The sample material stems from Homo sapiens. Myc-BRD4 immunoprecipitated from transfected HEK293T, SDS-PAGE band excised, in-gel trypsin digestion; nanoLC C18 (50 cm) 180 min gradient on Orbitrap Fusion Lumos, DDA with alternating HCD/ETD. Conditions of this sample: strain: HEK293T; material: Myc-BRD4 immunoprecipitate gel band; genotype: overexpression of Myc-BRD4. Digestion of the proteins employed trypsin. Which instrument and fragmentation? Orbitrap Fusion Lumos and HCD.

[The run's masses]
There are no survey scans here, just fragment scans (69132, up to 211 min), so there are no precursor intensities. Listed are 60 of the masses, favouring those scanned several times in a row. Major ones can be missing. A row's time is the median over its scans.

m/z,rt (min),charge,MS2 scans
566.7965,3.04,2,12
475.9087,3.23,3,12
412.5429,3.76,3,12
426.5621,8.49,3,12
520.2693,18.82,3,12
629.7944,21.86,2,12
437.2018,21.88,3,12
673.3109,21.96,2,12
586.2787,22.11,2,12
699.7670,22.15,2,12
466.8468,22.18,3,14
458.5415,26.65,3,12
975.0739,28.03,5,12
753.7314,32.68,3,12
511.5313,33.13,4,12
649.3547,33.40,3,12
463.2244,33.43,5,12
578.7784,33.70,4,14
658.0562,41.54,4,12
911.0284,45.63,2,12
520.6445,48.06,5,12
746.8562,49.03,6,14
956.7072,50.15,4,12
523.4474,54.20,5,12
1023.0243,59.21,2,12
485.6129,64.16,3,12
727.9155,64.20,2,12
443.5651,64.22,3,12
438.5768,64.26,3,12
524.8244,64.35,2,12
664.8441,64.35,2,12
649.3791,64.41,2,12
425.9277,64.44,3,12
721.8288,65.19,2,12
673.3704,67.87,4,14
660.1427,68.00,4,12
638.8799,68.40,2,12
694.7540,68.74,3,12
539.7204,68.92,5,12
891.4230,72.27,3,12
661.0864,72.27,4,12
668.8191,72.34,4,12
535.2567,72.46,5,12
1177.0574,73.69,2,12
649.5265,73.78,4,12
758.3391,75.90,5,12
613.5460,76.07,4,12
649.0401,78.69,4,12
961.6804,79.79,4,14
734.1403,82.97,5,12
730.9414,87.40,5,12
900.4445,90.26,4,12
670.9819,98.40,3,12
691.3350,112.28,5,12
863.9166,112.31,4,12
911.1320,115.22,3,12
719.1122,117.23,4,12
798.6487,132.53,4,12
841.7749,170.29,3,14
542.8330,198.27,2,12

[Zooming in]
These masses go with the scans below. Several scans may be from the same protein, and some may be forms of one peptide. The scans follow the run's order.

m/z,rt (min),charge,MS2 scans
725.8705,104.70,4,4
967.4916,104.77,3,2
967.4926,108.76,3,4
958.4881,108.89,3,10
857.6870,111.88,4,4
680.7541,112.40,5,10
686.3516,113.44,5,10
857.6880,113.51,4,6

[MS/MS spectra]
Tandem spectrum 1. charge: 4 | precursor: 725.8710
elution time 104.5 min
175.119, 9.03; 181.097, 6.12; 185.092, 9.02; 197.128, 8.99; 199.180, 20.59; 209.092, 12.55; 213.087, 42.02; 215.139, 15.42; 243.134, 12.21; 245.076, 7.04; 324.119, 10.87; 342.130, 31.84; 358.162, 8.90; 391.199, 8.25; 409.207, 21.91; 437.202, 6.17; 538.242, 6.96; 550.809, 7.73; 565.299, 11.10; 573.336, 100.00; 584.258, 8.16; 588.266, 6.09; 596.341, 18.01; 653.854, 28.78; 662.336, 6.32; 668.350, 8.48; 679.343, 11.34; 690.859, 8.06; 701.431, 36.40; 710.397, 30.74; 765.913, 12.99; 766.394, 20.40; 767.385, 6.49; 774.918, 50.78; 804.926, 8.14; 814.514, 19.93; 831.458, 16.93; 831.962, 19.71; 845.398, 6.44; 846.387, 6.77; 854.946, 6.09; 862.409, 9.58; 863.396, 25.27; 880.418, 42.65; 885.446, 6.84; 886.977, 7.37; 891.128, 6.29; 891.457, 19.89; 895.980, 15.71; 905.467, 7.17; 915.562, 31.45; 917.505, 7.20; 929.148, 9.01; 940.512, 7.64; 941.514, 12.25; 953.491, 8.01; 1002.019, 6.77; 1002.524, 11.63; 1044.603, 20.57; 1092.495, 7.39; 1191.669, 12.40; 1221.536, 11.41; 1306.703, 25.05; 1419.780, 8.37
Ions assigned:
* 175.119 = y1
* 573.336 = y5
* 701.431 = y6
* 814.514 = y7
* 915.562 = y8
* 1044.603 = y9
* 1191.669 = y10
* 596.341 = y10 2+
* 1306.703 = y11
* 653.854 = y11 2+
* 1419.780 = y12
* 710.397 = y12 2+
* 774.918 = y13 2+
* 831.458 = y14 2+
* 895.980 = y15 2+
* 953.491 = y16 2+
* 1002.019 = y17 2+
* 668.350 = y17 3+
* 342.130 = b3
* 765.913 = y13-H2O 2+
* 886.977 = y15-H2O 2+
* 209.092 = b2-H2O
* 324.119 = b3-H2O
* 437.202 = b4-H2O
* 565.299 = b5-H2O
* 679.343 = b6-H2O
* 880.418 = b8-H2O
* 1092.495 = b10-H2O
* 1221.536 = b11-H2O
* 846.387 = b15-H2O 2+
* 185.092 = int. PS
* 197.128 = int. TL-H2O
* 213.087 = int. PS(+27.99)
* 215.139 = int. TL
* 243.134 = int. EI
* 245.076 = int. DE
* 358.162 = int. DEI
* 584.258 = int. PDEIE
* 831.962 = y14 2+ 13C
* 1002.524 = y17 2+ 13C
Call: EPS(+27.99)LKNSNPDEIEIDFETLKPSTLR (0.75); else (+27.99)-EPSLKNSNPDEIEIDFETLKPSTLR (0.15)
The peaks do not settle the modification site.

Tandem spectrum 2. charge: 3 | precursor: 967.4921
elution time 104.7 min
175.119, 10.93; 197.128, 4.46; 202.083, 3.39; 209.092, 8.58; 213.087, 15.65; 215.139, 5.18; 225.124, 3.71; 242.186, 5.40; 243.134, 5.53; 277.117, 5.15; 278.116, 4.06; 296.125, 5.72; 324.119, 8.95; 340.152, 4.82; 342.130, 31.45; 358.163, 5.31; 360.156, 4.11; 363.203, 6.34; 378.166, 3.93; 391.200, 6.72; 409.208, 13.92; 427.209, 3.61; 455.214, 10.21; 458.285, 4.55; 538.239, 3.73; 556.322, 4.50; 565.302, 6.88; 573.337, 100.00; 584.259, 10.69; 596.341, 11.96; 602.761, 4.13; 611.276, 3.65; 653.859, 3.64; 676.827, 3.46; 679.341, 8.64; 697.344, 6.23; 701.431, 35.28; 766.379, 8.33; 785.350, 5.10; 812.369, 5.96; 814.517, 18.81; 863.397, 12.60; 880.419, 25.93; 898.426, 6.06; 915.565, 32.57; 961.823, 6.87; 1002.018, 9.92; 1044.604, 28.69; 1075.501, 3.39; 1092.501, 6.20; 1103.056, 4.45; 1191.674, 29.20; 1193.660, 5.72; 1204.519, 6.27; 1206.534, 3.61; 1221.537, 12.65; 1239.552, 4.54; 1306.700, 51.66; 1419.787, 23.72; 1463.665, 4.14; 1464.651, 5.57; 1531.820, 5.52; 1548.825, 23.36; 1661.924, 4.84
Ions assigned:
* 175.119 = y1
* 573.337 = y5
* 701.431 = y6
* 814.517 = y7
* 915.565 = y8
* 458.285 = y8 2+
* 1044.604 = y9
* 1191.674 = y10
* 596.341 = y10 2+
* 1306.700 = y11
* 653.859 = y11 2+
* 1419.787 = y12
* 1548.825 = y13
* 1661.924 = y14
* 1002.018 = y17 2+
* 342.130 = b3
* 455.214 = b4
* 697.344 = b6
* 898.426 = b8
* 1239.552 = b11
* 676.827 = b12 2+
* 209.092 = b2-H2O
* 324.119 = b3-H2O
* 565.302 = b5-H2O
* 679.341 = b6-H2O
* 766.379 = b7-H2O
* 880.419 = b8-H2O
* 1092.501 = b10-H2O
* 1221.537 = b11-H2O
* 611.276 = b11-H2O 2+
* 1463.665 = b13-H2O
* 1464.651 = b13-NH3
* 961.823 = parent-NH3 3+
* 197.128 = int. TL-H2O
* 202.083 = int. NS
* 213.087 = int. PS(+27.99)
* 215.139 = int. TL
* 225.124 = int. EI-H2O
* 242.186 = int. LK
* 243.134 = int. EI
* 277.117 = int. FE
* 340.152 = int. DEI-H2O
* 358.163 = int. DEI
* 360.156 = int. FET-H2O
* 378.166 = int. FET
* 584.259 = int. PDEIE
Call: EPS(+27.99)LKNSNPDEIEIDFETLKPSTLR (0.65); else (+27.99)-EPSLKNSNPDEIEIDFETLKPSTLR (0.25)
The peaks do not settle the modification site.

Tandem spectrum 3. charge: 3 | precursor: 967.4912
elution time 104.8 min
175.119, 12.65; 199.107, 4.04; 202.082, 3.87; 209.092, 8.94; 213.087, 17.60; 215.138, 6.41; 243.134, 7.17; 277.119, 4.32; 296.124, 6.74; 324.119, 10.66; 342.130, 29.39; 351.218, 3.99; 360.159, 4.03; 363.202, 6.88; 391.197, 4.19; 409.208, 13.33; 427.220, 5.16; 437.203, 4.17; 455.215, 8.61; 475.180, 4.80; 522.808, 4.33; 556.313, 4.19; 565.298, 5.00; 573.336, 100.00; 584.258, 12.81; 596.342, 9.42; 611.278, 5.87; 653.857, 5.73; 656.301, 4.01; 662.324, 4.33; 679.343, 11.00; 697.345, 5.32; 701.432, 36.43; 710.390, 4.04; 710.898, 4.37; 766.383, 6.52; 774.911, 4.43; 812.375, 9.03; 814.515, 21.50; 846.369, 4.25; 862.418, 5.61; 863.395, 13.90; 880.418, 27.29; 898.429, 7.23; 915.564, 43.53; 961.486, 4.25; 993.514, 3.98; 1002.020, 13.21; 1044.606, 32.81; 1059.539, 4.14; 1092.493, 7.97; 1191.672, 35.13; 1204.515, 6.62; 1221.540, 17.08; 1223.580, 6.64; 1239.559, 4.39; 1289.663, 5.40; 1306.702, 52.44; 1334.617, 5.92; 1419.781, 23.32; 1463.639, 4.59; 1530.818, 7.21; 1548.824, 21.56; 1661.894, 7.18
Ions assigned:
* 175.119 = y1
* 573.336 = y5
* 701.432 = y6
* 351.218 = y6 2+
* 814.515 = y7
* 915.564 = y8
* 1044.606 = y9
* 522.808 = y9 2+
* 1191.672 = y10
* 596.342 = y10 2+
* 1306.702 = y11
* 653.857 = y11 2+
* 1419.781 = y12
* 710.390 = y12 2+
* 1548.824 = y13
* 774.911 = y13 2+
* 1661.894 = y14
* 1002.020 = y17 2+
* 342.130 = b3
* 455.215 = b4
* 697.345 = b6
* 898.429 = b8
* 1239.559 = b11
* 556.313 = y5-NH3
* 1289.663 = y11-NH3
* 1530.818 = y13-H2O
* 993.514 = y17-NH3 2+
* 209.092 = b2-H2O
* 324.119 = b3-H2O
* 437.203 = b4-H2O
* 565.298 = b5-H2O
* 679.343 = b6-H2O
* 766.383 = b7-H2O
* 880.418 = b8-H2O
* 1092.493 = b10-H2O
* 1221.540 = b11-H2O
* 611.278 = b11-H2O 2+
* 1334.617 = b12-H2O
* 199.107 = a2
* 427.220 = a4
* 961.486 = parent-H2O 3+
* 202.082 = int. NS
* 213.087 = int. PS(+27.99)
* 215.138 = int. TL
* 243.134 = int. EI
* 277.119 = int. FE
* 584.258 = int. PDEIE
* 710.898 = y12 2+ 13C
Call: EPS(+27.99)LKNSNPDEIEIDFETLKPSTLR (0.70); else (+27.99)-EPSLKNSNPDEIEIDFETLKPSTLR (0.20)
The peaks do not settle the modification site.

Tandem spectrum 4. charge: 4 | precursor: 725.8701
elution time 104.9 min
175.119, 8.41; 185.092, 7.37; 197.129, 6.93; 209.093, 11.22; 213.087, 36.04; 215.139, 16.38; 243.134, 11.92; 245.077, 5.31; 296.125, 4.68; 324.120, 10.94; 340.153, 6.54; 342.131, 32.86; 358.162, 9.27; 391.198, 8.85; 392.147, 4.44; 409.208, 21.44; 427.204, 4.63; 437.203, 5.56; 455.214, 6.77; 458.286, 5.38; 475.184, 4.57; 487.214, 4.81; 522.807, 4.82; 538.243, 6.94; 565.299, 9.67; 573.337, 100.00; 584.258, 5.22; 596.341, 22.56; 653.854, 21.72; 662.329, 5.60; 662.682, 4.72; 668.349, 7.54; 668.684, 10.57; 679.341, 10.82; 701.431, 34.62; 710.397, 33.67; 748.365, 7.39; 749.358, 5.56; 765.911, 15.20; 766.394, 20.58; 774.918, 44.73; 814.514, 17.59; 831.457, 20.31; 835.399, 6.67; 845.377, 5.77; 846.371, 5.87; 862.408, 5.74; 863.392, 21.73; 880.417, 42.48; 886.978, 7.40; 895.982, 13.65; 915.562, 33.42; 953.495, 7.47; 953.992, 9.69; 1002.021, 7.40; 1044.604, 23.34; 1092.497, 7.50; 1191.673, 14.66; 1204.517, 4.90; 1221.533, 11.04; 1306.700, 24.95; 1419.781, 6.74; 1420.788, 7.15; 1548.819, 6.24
Ions assigned:
* 175.119 = y1
* 573.337 = y5
* 701.431 = y6
* 814.514 = y7
* 915.562 = y8
* 458.286 = y8 2+
* 1044.604 = y9
* 522.807 = y9 2+
* 1191.673 = y10
* 596.341 = y10 2+
* 1306.700 = y11
* 653.854 = y11 2+
* 1419.781 = y12
* 710.397 = y12 2+
* 1548.819 = y13
* 774.918 = y13 2+
* 831.457 = y14 2+
* 895.982 = y15 2+
* 953.495 = y16 2+
* 1002.021 = y17 2+
* 668.349 = y17 3+
* 342.131 = b3
* 455.214 = b4
* 765.911 = y13-H2O 2+
* 886.978 = y15-H2O 2+
* 209.093 = b2-H2O
* 324.120 = b3-H2O
* 437.203 = b4-H2O
* 565.299 = b5-H2O
* 679.341 = b6-H2O
* 880.417 = b8-H2O
* 1092.497 = b10-H2O
* 1221.533 = b11-H2O
* 185.092 = int. PS
* 197.129 = int. TL-H2O
* 213.087 = int. PS(+27.99)
* 215.139 = int. TL
* 243.134 = int. EI
* 245.077 = int. DE
* 340.153 = int. DEI-H2O
* 358.162 = int. DEI
* 392.147 = int. DFE
* 584.258 = int. PDEIE
* 668.684 = y17 3+ 13C
* 953.992 = y16 2+ 13C
* 1420.788 = y12 13C
Call: EPS(+27.99)LKNSNPDEIEIDFETLKPSTLR (0.60); else (+27.99)-EPSLKNSNPDEIEIDFETLKPSTLR (0.25)
The peaks do not settle the modification site.

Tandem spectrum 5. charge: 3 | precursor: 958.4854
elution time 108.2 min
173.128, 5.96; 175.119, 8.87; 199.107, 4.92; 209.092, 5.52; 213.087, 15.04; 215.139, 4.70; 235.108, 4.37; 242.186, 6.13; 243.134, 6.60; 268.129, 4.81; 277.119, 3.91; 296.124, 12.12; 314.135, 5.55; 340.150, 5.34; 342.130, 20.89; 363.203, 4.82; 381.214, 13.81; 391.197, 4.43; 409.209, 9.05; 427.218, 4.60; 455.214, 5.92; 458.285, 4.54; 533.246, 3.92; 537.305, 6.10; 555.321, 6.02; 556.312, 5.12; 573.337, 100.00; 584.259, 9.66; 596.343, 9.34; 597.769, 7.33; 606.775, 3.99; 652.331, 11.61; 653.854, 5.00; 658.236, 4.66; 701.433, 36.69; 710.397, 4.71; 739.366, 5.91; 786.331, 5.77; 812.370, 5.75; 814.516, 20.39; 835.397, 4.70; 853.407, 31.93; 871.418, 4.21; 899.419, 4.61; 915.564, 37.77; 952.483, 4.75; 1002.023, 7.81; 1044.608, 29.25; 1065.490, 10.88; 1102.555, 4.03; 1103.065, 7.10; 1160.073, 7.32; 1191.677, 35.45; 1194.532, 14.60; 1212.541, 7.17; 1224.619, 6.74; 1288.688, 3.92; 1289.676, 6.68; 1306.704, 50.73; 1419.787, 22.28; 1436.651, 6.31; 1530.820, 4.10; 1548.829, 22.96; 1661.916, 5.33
Ions assigned:
* 175.119 = y1
* 573.337 = y5
* 701.433 = y6
* 814.516 = y7
* 915.564 = y8
* 458.285 = y8 2+
* 1044.608 = y9
* 1191.677 = y10
* 596.343 = y10 2+
* 1306.704 = y11
* 653.854 = y11 2+
* 1419.787 = y12
* 710.397 = y12 2+
* 1548.829 = y13
* 1661.916 = y14
* 1002.023 = y17 2+
* 1102.555 = y19 2+
* 1160.073 = y20 2+
* 314.135 = b3
* 427.218 = b4
* 555.321 = b5
* 871.418 = b8
* 1212.541 = b11
* 606.775 = b11 2+
* 556.312 = y5-NH3
* 1288.688 = y11-H2O
* 1289.676 = y11-NH3
* 1530.820 = y13-H2O
* 209.092 = b2-H2O
* 296.124 = b3-H2O
* 409.209 = b4-H2O
* 537.305 = b5-H2O
* 652.331 = b6-H2O
* 739.366 = b7-H2O
* 853.407 = b8-H2O
* 1065.490 = b10-H2O
* 533.246 = b10-H2O 2+
* 1194.532 = b11-H2O
* 597.769 = b11-H2O 2+
* 1436.651 = b13-H2O
* 199.107 = a2
* 952.483 = parent-H2O 3+
* 213.087 = int. PD
* 215.139 = int. TL
* 242.186 = int. LK
* 243.134 = int. EI
* 277.119 = int. FE
* 342.130 = int. PDE
* 455.214 = int. PDEI
* 584.259 = int. PDEIE
* 1103.065 = y19 2+ 13C
Call: EPSLKN(+0.98)SNPDEIEIDFETLKPSTLR (0.80); else EPSLKNSN(+0.98)PDEIEIDFETLKPSTLR (0.20)
The peaks do not settle the modification site.

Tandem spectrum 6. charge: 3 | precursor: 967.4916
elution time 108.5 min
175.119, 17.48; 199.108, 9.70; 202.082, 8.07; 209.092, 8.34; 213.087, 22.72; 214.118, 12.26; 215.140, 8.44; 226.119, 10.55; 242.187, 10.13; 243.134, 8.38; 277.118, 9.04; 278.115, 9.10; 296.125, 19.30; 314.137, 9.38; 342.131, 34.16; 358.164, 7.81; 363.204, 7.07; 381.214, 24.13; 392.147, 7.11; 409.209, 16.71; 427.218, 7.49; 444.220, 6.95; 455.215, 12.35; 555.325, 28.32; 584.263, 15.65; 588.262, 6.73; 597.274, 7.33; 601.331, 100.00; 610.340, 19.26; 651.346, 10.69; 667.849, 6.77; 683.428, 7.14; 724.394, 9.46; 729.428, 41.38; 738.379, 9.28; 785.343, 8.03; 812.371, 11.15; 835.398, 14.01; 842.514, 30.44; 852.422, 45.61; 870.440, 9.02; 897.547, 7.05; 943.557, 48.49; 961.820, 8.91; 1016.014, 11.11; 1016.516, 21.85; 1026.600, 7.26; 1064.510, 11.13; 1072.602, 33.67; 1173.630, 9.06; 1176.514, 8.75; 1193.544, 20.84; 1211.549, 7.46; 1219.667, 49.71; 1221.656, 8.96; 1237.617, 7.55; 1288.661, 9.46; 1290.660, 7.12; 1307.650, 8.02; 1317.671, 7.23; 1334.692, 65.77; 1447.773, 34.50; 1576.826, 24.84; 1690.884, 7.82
Ions assigned:
* 175.119 = y1
* 601.331 = y5
* 729.428 = y6
* 842.514 = y7
* 943.557 = y8
* 1072.602 = y9
* 1219.667 = y10
* 610.340 = y10 2+
* 1334.692 = y11
* 667.849 = y11 2+
* 1447.773 = y12
* 724.394 = y12 2+
* 1576.826 = y13
* 1016.014 = y17 2+
* 1237.617 = y21 2+
* 314.137 = b3
* 427.218 = b4
* 870.440 = b8
* 1211.549 = b11
* 1317.671 = y11-NH3
* 209.092 = b2-H2O
* 296.125 = b3-H2O
* 409.209 = b4-H2O
* 651.346 = b6-H2O
* 738.379 = b7-H2O
* 852.422 = b8-H2O
* 1064.510 = b10-H2O
* 1193.544 = b11-H2O
* 597.274 = b11-H2O 2+
* 199.108 = a2
* 961.820 = parent-NH3 3+
* 202.082 = int. NS
* 213.087 = int. PD
* 215.140 = int. TL
* 242.187 = int. LK
* 243.134 = int. EI
* 277.118 = int. FE
* 342.131 = int. PDE
* 358.164 = int. DEI
* 392.147 = int. DFE
* 444.220 = int. KNSN
* 455.215 = int. PDEI
* 1016.516 = y17 2+ 13C
Call: EPSLKNSNPDEIEIDFETLKPS(+27.99)TLR (0.55); else EPSLKNSNPDEIEIDFETLKPST(+27.99)LR (0.35); else other (0.10)
The peaks do not settle the modification site.

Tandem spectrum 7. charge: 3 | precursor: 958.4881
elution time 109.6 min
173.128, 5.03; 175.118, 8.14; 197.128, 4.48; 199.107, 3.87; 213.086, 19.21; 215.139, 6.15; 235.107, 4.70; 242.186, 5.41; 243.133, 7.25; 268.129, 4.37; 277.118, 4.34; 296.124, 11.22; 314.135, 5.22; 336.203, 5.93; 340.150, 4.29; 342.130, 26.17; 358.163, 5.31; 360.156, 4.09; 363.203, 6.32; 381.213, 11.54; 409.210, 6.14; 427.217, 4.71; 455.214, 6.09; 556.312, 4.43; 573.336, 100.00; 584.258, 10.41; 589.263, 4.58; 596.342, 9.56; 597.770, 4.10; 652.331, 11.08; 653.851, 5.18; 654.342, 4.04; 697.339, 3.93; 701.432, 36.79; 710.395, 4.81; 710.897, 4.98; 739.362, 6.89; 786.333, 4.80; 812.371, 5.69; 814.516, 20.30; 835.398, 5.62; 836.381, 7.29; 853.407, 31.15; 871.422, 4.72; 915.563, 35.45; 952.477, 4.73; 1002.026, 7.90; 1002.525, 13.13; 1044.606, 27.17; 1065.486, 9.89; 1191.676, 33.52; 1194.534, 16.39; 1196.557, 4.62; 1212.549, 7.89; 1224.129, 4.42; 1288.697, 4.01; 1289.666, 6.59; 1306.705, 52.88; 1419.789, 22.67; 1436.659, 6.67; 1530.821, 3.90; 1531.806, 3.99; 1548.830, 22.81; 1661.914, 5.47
Ions assigned:
* 175.118 = y1
* 573.336 = y5
* 701.432 = y6
* 814.516 = y7
* 915.563 = y8
* 1044.606 = y9
* 1191.676 = y10
* 596.342 = y10 2+
* 1306.705 = y11
* 653.851 = y11 2+
* 1419.789 = y12
* 710.395 = y12 2+
* 1548.830 = y13
* 1661.914 = y14
* 1002.026 = y17 2+
* 1224.129 = y21 2+
* 314.135 = b3
* 427.217 = b4
* 871.422 = b8
* 1212.549 = b11
* 556.312 = y5-NH3
* 1288.697 = y11-H2O
* 1289.666 = y11-NH3
* 1530.821 = y13-H2O
* 1531.806 = y13-NH3
* 296.124 = b3-H2O
* 409.210 = b4-H2O
* 652.331 = b6-H2O
* 739.362 = b7-H2O
* 853.407 = b8-H2O
* 1065.486 = b10-H2O
* 1194.534 = b11-H2O
* 597.770 = b11-H2O 2+
* 1436.659 = b13-H2O
* 199.107 = a2
* 952.477 = parent-H2O 3+
* 197.128 = int. TL-H2O
* 213.086 = int. PD
* 215.139 = int. TL
* 242.186 = int. LK
* 243.133 = int. EI
* 277.118 = int. FE
* 340.150 = int. DEI-H2O
* 342.130 = int. PDE
* 358.163 = int. DEI
* 455.214 = int. PDEI
* 584.258 = int. PDEIE
* 697.339 = int. PDEIEI
* 710.897 = y12 2+ 13C
* 1002.525 = y17 2+ 13C
Call: EPSLKN(+0.98)SNPDEIEIDFETLKPSTLR (0.70); else EPSLKNSN(+0.98)PDEIEIDFETLKPSTLR (0.25)
The peaks do not settle the modification site.

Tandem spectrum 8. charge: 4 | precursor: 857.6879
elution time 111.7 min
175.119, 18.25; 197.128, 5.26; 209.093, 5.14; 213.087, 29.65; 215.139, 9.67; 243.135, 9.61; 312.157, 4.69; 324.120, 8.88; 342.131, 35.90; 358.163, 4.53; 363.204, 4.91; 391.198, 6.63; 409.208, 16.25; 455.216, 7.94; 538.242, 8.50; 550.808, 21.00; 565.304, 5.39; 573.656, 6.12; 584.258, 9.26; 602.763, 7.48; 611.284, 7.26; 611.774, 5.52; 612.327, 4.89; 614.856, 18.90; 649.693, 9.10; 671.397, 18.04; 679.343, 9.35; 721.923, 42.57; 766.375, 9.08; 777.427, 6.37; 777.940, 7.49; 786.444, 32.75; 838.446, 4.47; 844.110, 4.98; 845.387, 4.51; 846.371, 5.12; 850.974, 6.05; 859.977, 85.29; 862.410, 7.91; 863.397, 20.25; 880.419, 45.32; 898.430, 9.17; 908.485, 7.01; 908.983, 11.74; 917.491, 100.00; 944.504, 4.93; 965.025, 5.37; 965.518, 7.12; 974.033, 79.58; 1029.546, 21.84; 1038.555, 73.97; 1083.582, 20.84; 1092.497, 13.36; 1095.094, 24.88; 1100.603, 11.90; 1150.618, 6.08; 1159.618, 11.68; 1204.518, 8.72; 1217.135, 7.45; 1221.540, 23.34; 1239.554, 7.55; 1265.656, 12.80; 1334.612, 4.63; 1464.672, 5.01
Ions assigned:
* 175.119 = y1
* 1100.603 = y9
* 550.808 = y9 2+
* 614.856 = y10 2+
* 671.397 = y11 2+
* 721.923 = y12 2+
* 786.444 = y13 2+
* 859.977 = y14 2+
* 573.656 = y14 3+
* 917.491 = y15 2+
* 974.033 = y16 2+
* 649.693 = y16 3+
* 1038.555 = y17 2+
* 1095.094 = y18 2+
* 1159.618 = y19 2+
* 1217.135 = y20 2+
* 1265.656 = y21 2+
* 844.110 = y21 3+
* 1029.546 = y26 3+
* 342.131 = b3
* 455.216 = b4
* 898.430 = b8
* 1239.554 = b11
* 1083.582 = y9-NH3
* 850.974 = y14-H2O 2+
* 908.485 = y15-H2O 2+
* 908.983 = y15-NH3 2+
* 965.025 = y16-H2O 2+
* 965.518 = y16-NH3 2+
* 1150.618 = y19-H2O 2+
* 324.120 = b3-H2O
* 565.304 = b5-H2O
* 679.343 = b6-H2O
* 766.375 = b7-H2O
* 880.419 = b8-H2O
* 1092.497 = b10-H2O
* 1221.540 = b11-H2O
* 197.128 = int. TL-H2O
* 213.087 = int. PD
* 215.139 = int. TL
* 243.135 = int. EI
* 358.163 = int. DEI
* 584.258 = int. PDEIE
Call: (+27.99)-EPSLKNSNPDEIEIDFETLKPSTLRELER (0.70); else EPS(+27.99)LKNSNPDEIEIDFETLKPSTLRELER (0.20)
The peaks do not settle the modification site.

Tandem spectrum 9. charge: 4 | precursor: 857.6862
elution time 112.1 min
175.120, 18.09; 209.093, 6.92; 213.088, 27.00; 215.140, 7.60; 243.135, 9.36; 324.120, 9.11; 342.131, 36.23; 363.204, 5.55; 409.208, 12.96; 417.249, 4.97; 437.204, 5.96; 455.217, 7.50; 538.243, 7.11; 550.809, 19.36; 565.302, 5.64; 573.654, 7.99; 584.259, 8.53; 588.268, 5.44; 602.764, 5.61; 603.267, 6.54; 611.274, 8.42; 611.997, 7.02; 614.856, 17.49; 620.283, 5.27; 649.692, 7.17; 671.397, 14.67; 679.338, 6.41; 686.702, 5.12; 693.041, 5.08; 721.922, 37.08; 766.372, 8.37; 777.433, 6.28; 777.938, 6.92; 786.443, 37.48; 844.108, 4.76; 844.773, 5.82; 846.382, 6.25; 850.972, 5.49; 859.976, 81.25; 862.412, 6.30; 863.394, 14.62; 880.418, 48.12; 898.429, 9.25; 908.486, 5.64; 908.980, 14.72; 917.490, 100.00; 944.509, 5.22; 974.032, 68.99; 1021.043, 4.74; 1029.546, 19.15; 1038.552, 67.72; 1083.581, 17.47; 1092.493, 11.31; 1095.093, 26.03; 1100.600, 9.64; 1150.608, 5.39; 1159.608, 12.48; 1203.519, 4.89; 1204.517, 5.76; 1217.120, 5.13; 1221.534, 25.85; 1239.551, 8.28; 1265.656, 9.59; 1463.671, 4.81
Ions assigned:
* 175.120 = y1
* 417.249 = y3
* 1100.600 = y9
* 550.809 = y9 2+
* 614.856 = y10 2+
* 671.397 = y11 2+
* 721.922 = y12 2+
* 786.443 = y13 2+
* 859.976 = y14 2+
* 573.654 = y14 3+
* 917.490 = y15 2+
* 611.997 = y15 3+
* 974.032 = y16 2+
* 649.692 = y16 3+
* 1038.552 = y17 2+
* 1095.093 = y18 2+
* 1159.608 = y19 2+
* 1217.120 = y20 2+
* 1265.656 = y21 2+
* 844.108 = y21 3+
* 1029.546 = y26 3+
* 342.131 = b3
* 455.217 = b4
* 898.429 = b8
* 1239.551 = b11
* 620.283 = b11 2+
* 1083.581 = y9-NH3
* 777.433 = y13-H2O 2+
* 777.938 = y13-NH3 2+
* 850.972 = y14-H2O 2+
* 908.486 = y15-H2O 2+
* 908.980 = y15-NH3 2+
* 1150.608 = y19-H2O 2+
* 324.120 = b3-H2O
* 437.204 = b4-H2O
* 565.302 = b5-H2O
* 679.338 = b6-H2O
* 766.372 = b7-H2O
* 880.418 = b8-H2O
* 1092.493 = b10-H2O
* 1221.534 = b11-H2O
* 611.274 = b11-H2O 2+
* 1463.671 = b13-H2O
* 213.088 = int. PD
* 215.140 = int. TL
* 243.135 = int. EI
* 584.259 = int. PDEIE
Call: (+27.99)-EPSLKNSNPDEIEIDFETLKPSTLRELER (0.75); else EPS(+27.99)LKNSNPDEIEIDFETLKPSTLRELER (0.10)
The peaks do not settle the modification site.

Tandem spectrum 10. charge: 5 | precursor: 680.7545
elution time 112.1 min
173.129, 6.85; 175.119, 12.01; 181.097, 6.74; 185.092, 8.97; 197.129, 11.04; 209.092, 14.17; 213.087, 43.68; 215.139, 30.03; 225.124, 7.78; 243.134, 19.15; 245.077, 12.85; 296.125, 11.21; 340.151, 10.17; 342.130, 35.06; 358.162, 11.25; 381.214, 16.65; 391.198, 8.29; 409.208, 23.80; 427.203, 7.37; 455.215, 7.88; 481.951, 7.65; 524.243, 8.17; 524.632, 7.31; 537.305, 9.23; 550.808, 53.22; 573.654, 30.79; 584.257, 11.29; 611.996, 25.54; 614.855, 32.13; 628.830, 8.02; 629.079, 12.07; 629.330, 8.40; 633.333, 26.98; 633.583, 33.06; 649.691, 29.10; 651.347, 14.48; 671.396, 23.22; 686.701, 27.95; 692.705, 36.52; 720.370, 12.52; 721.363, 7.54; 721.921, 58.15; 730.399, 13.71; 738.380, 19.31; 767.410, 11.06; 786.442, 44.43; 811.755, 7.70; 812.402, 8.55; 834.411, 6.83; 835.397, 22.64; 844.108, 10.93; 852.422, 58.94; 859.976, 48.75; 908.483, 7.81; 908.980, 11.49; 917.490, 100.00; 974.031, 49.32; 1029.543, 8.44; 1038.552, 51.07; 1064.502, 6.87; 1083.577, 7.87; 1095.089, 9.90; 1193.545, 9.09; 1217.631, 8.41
Ions assigned:
* 175.119 = y1
* 550.808 = y9 2+
* 614.855 = y10 2+
* 671.396 = y11 2+
* 721.921 = y12 2+
* 786.442 = y13 2+
* 524.632 = y13 3+
* 859.976 = y14 2+
* 573.654 = y14 3+
* 917.490 = y15 2+
* 611.996 = y15 3+
* 974.031 = y16 2+
* 649.691 = y16 3+
* 1038.552 = y17 2+
* 692.705 = y17 3+
* 1095.089 = y18 2+
* 730.399 = y18 3+
* 811.755 = y20 3+
* 844.108 = y21 3+
* 1029.543 = y26 3+
* 1083.577 = y9-NH3
* 908.483 = y15-H2O 2+
* 908.980 = y15-NH3 2+
* 209.092 = b2-H2O
* 296.125 = b3-H2O
* 409.208 = b4-H2O
* 537.305 = b5-H2O
* 651.347 = b6-H2O
* 738.380 = b7-H2O
* 852.422 = b8-H2O
* 427.203 = b8-NH3 2+
* 1064.502 = b10-H2O
* 1193.545 = b11-H2O
* 185.092 = int. PS
* 197.129 = int. TL-H2O
* 213.087 = int. PD
* 215.139 = int. TL
* 225.124 = int. EI-H2O
* 243.134 = int. EI
* 245.077 = int. DE
* 340.151 = int. DEI-H2O
* 342.130 = int. PDE
* 358.162 = int. DEI
* 455.215 = int. PDEI
* 584.257 = int. PDEIE
Call: EPSLKNSNPDEIEIDFETLKPSTLRELER (0.99)

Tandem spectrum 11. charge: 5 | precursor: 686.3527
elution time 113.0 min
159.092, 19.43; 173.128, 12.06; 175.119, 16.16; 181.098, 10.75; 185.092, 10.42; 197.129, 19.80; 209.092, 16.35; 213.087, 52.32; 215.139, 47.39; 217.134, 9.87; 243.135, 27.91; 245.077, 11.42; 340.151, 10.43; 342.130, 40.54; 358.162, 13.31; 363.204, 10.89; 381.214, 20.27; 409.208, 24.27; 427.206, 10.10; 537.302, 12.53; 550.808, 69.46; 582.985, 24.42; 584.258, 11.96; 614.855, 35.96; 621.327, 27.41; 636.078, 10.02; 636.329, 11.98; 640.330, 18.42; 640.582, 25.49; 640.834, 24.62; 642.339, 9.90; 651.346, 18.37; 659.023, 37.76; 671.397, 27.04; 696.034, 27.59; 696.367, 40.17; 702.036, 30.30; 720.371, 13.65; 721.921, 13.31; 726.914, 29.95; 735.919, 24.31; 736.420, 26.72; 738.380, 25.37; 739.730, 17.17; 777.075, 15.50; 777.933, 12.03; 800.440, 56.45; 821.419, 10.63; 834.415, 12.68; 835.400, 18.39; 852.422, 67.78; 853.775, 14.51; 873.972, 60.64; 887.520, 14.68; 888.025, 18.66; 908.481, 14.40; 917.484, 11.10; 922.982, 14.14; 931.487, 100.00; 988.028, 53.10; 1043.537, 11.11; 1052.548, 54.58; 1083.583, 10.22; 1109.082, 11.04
Ions assigned:
* 175.119 = y1
* 550.808 = y9 2+
* 614.855 = y10 2+
* 671.397 = y11 2+
* 735.919 = y12 2+
* 800.440 = y13 2+
* 873.972 = y14 2+
* 582.985 = y14 3+
* 931.487 = y15 2+
* 621.327 = y15 3+
* 988.028 = y16 2+
* 659.023 = y16 3+
* 1052.548 = y17 2+
* 702.036 = y17 3+
* 1109.082 = y18 2+
* 739.730 = y18 3+
* 1083.583 = y9-NH3
* 726.914 = y12-H2O 2+
* 922.982 = y15-NH3 2+
* 1043.537 = y17-H2O 2+
* 209.092 = b2-H2O
* 409.208 = b4-H2O
* 537.302 = b5-H2O
* 651.346 = b6-H2O
* 738.380 = b7-H2O
* 852.422 = b8-H2O
* 427.206 = b8-NH3 2+
* 185.092 = int. PS
* 197.129 = int. TL-H2O
* 213.087 = int. PD
* 215.139 = int. TL
* 243.135 = int. EI
* 245.077 = int. DE
* 340.151 = int. DEI-H2O
* 342.130 = int. PDE
* 358.162 = int. DEI
* 584.258 = int. PDEIE
* 736.420 = y12 2+ 13C
Call: EPSLKNSNPDEIEIDFET(+27.99)LKPSTLRELER (0.40); else other (0.60)

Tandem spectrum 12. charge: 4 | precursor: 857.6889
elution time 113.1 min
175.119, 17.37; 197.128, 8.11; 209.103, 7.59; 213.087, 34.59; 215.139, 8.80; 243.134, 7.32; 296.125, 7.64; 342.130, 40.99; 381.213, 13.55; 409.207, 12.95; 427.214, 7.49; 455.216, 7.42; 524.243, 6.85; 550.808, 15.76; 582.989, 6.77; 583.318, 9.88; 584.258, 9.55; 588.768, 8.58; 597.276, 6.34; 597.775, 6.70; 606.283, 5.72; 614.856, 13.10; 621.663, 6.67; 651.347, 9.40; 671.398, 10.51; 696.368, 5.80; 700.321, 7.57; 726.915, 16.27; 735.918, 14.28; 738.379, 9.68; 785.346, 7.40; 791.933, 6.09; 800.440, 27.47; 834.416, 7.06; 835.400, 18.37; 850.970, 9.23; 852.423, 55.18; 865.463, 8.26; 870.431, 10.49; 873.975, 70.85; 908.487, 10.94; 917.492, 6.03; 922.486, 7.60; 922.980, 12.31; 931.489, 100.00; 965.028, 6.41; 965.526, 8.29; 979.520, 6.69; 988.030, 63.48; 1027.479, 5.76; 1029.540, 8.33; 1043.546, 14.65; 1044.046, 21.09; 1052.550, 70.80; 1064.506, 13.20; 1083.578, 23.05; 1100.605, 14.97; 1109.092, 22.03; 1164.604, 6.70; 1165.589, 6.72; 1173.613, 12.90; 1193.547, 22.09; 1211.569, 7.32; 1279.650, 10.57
Against scan 10, this peptide measures about 27.99 Da heavier. Recurring here: scan 10's y1, y9 2+, y10 2+ and y11 2+. Shifted by that mass, divided by the ion's charge: scan 10's y12 2+ to 735.918, y13 2+ to 800.440, y14 2+ to 873.975, y14 3+ to 582.989, y15 2+ to 931.489.
Ions assigned:
* 175.119 = y1
* 1100.605 = y9
* 550.808 = y9 2+
* 614.856 = y10 2+
* 671.398 = y11 2+
* 735.918 = y12 2+
* 800.440 = y13 2+
* 873.975 = y14 2+
* 582.989 = y14 3+
* 931.489 = y15 2+
* 988.030 = y16 2+
* 1052.550 = y17 2+
* 1109.092 = y18 2+
* 1173.613 = y19 2+
* 1279.650 = y21 2+
* 427.214 = b4
* 870.431 = b8
* 606.283 = b11 2+
* 1083.578 = y9-NH3
* 726.915 = y12-H2O 2+
* 791.933 = y13-NH3 2+
* 865.463 = y14-NH3 2+
* 922.486 = y15-H2O 2+
* 922.980 = y15-NH3 2+
* 979.520 = y16-NH3 2+
* 1043.546 = y17-H2O 2+
* 1044.046 = y17-NH3 2+
* 1164.604 = y19-H2O 2+
* 296.125 = b3-H2O
* 409.207 = b4-H2O
* 651.347 = b6-H2O
* 738.379 = b7-H2O
* 852.423 = b8-H2O
* 1064.506 = b10-H2O
* 1193.547 = b11-H2O
* 597.276 = b11-H2O 2+
* 597.775 = b11-NH3 2+
* 197.128 = int. TL-H2O
* 213.087 = int. PD
* 215.139 = int. TL
* 243.134 = int. EI
* 342.130 = int. PDE
* 455.216 = int. PDEI
* 584.258 = int. PDEIE
Call: EPSLKNSNPDEIEIDFET(+27.99)LKPSTLRELER (0.90)

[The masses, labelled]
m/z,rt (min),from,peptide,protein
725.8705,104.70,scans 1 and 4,EPS(+27.99)LKNSNPDEIEIDFETLKPSTLR (site uncertain),BRD4
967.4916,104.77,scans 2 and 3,EPS(+27.99)LKNSNPDEIEIDFETLKPSTLR (site uncertain),BRD4
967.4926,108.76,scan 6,EPSLKNSNPDEIEIDFETLKPS(+27.99)TLR (site uncertain),BRD4
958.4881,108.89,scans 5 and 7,EPSLKN(+0.98)SNPDEIEIDFETLKPSTLR (site uncertain),BRD4
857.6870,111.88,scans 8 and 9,(+27.99)-EPSLKNSNPDEIEIDFETLKPSTLRELER (site uncertain),BRD4
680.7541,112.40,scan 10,EPSLKNSNPDEIEIDFETLKPSTLRELER,BRD4
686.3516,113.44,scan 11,EPSLKNSNPDEIEIDFET(+27.99)LKPSTLRELER (only a guess),"BRD4, if the peptide is right"
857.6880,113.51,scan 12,EPSLKNSNPDEIEIDFET(+27.99)LKPSTLRELER,BRD4

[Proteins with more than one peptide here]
- Scans 1, 2, 3, 4, 5, 6, 7, 8, 9, 10 and 12: 2 peptides of Bromodomain-containing protein 4 (BRD4, O60885). These scans cover residues 641-669 of its 1362 residues. Scan 11 may belong here too.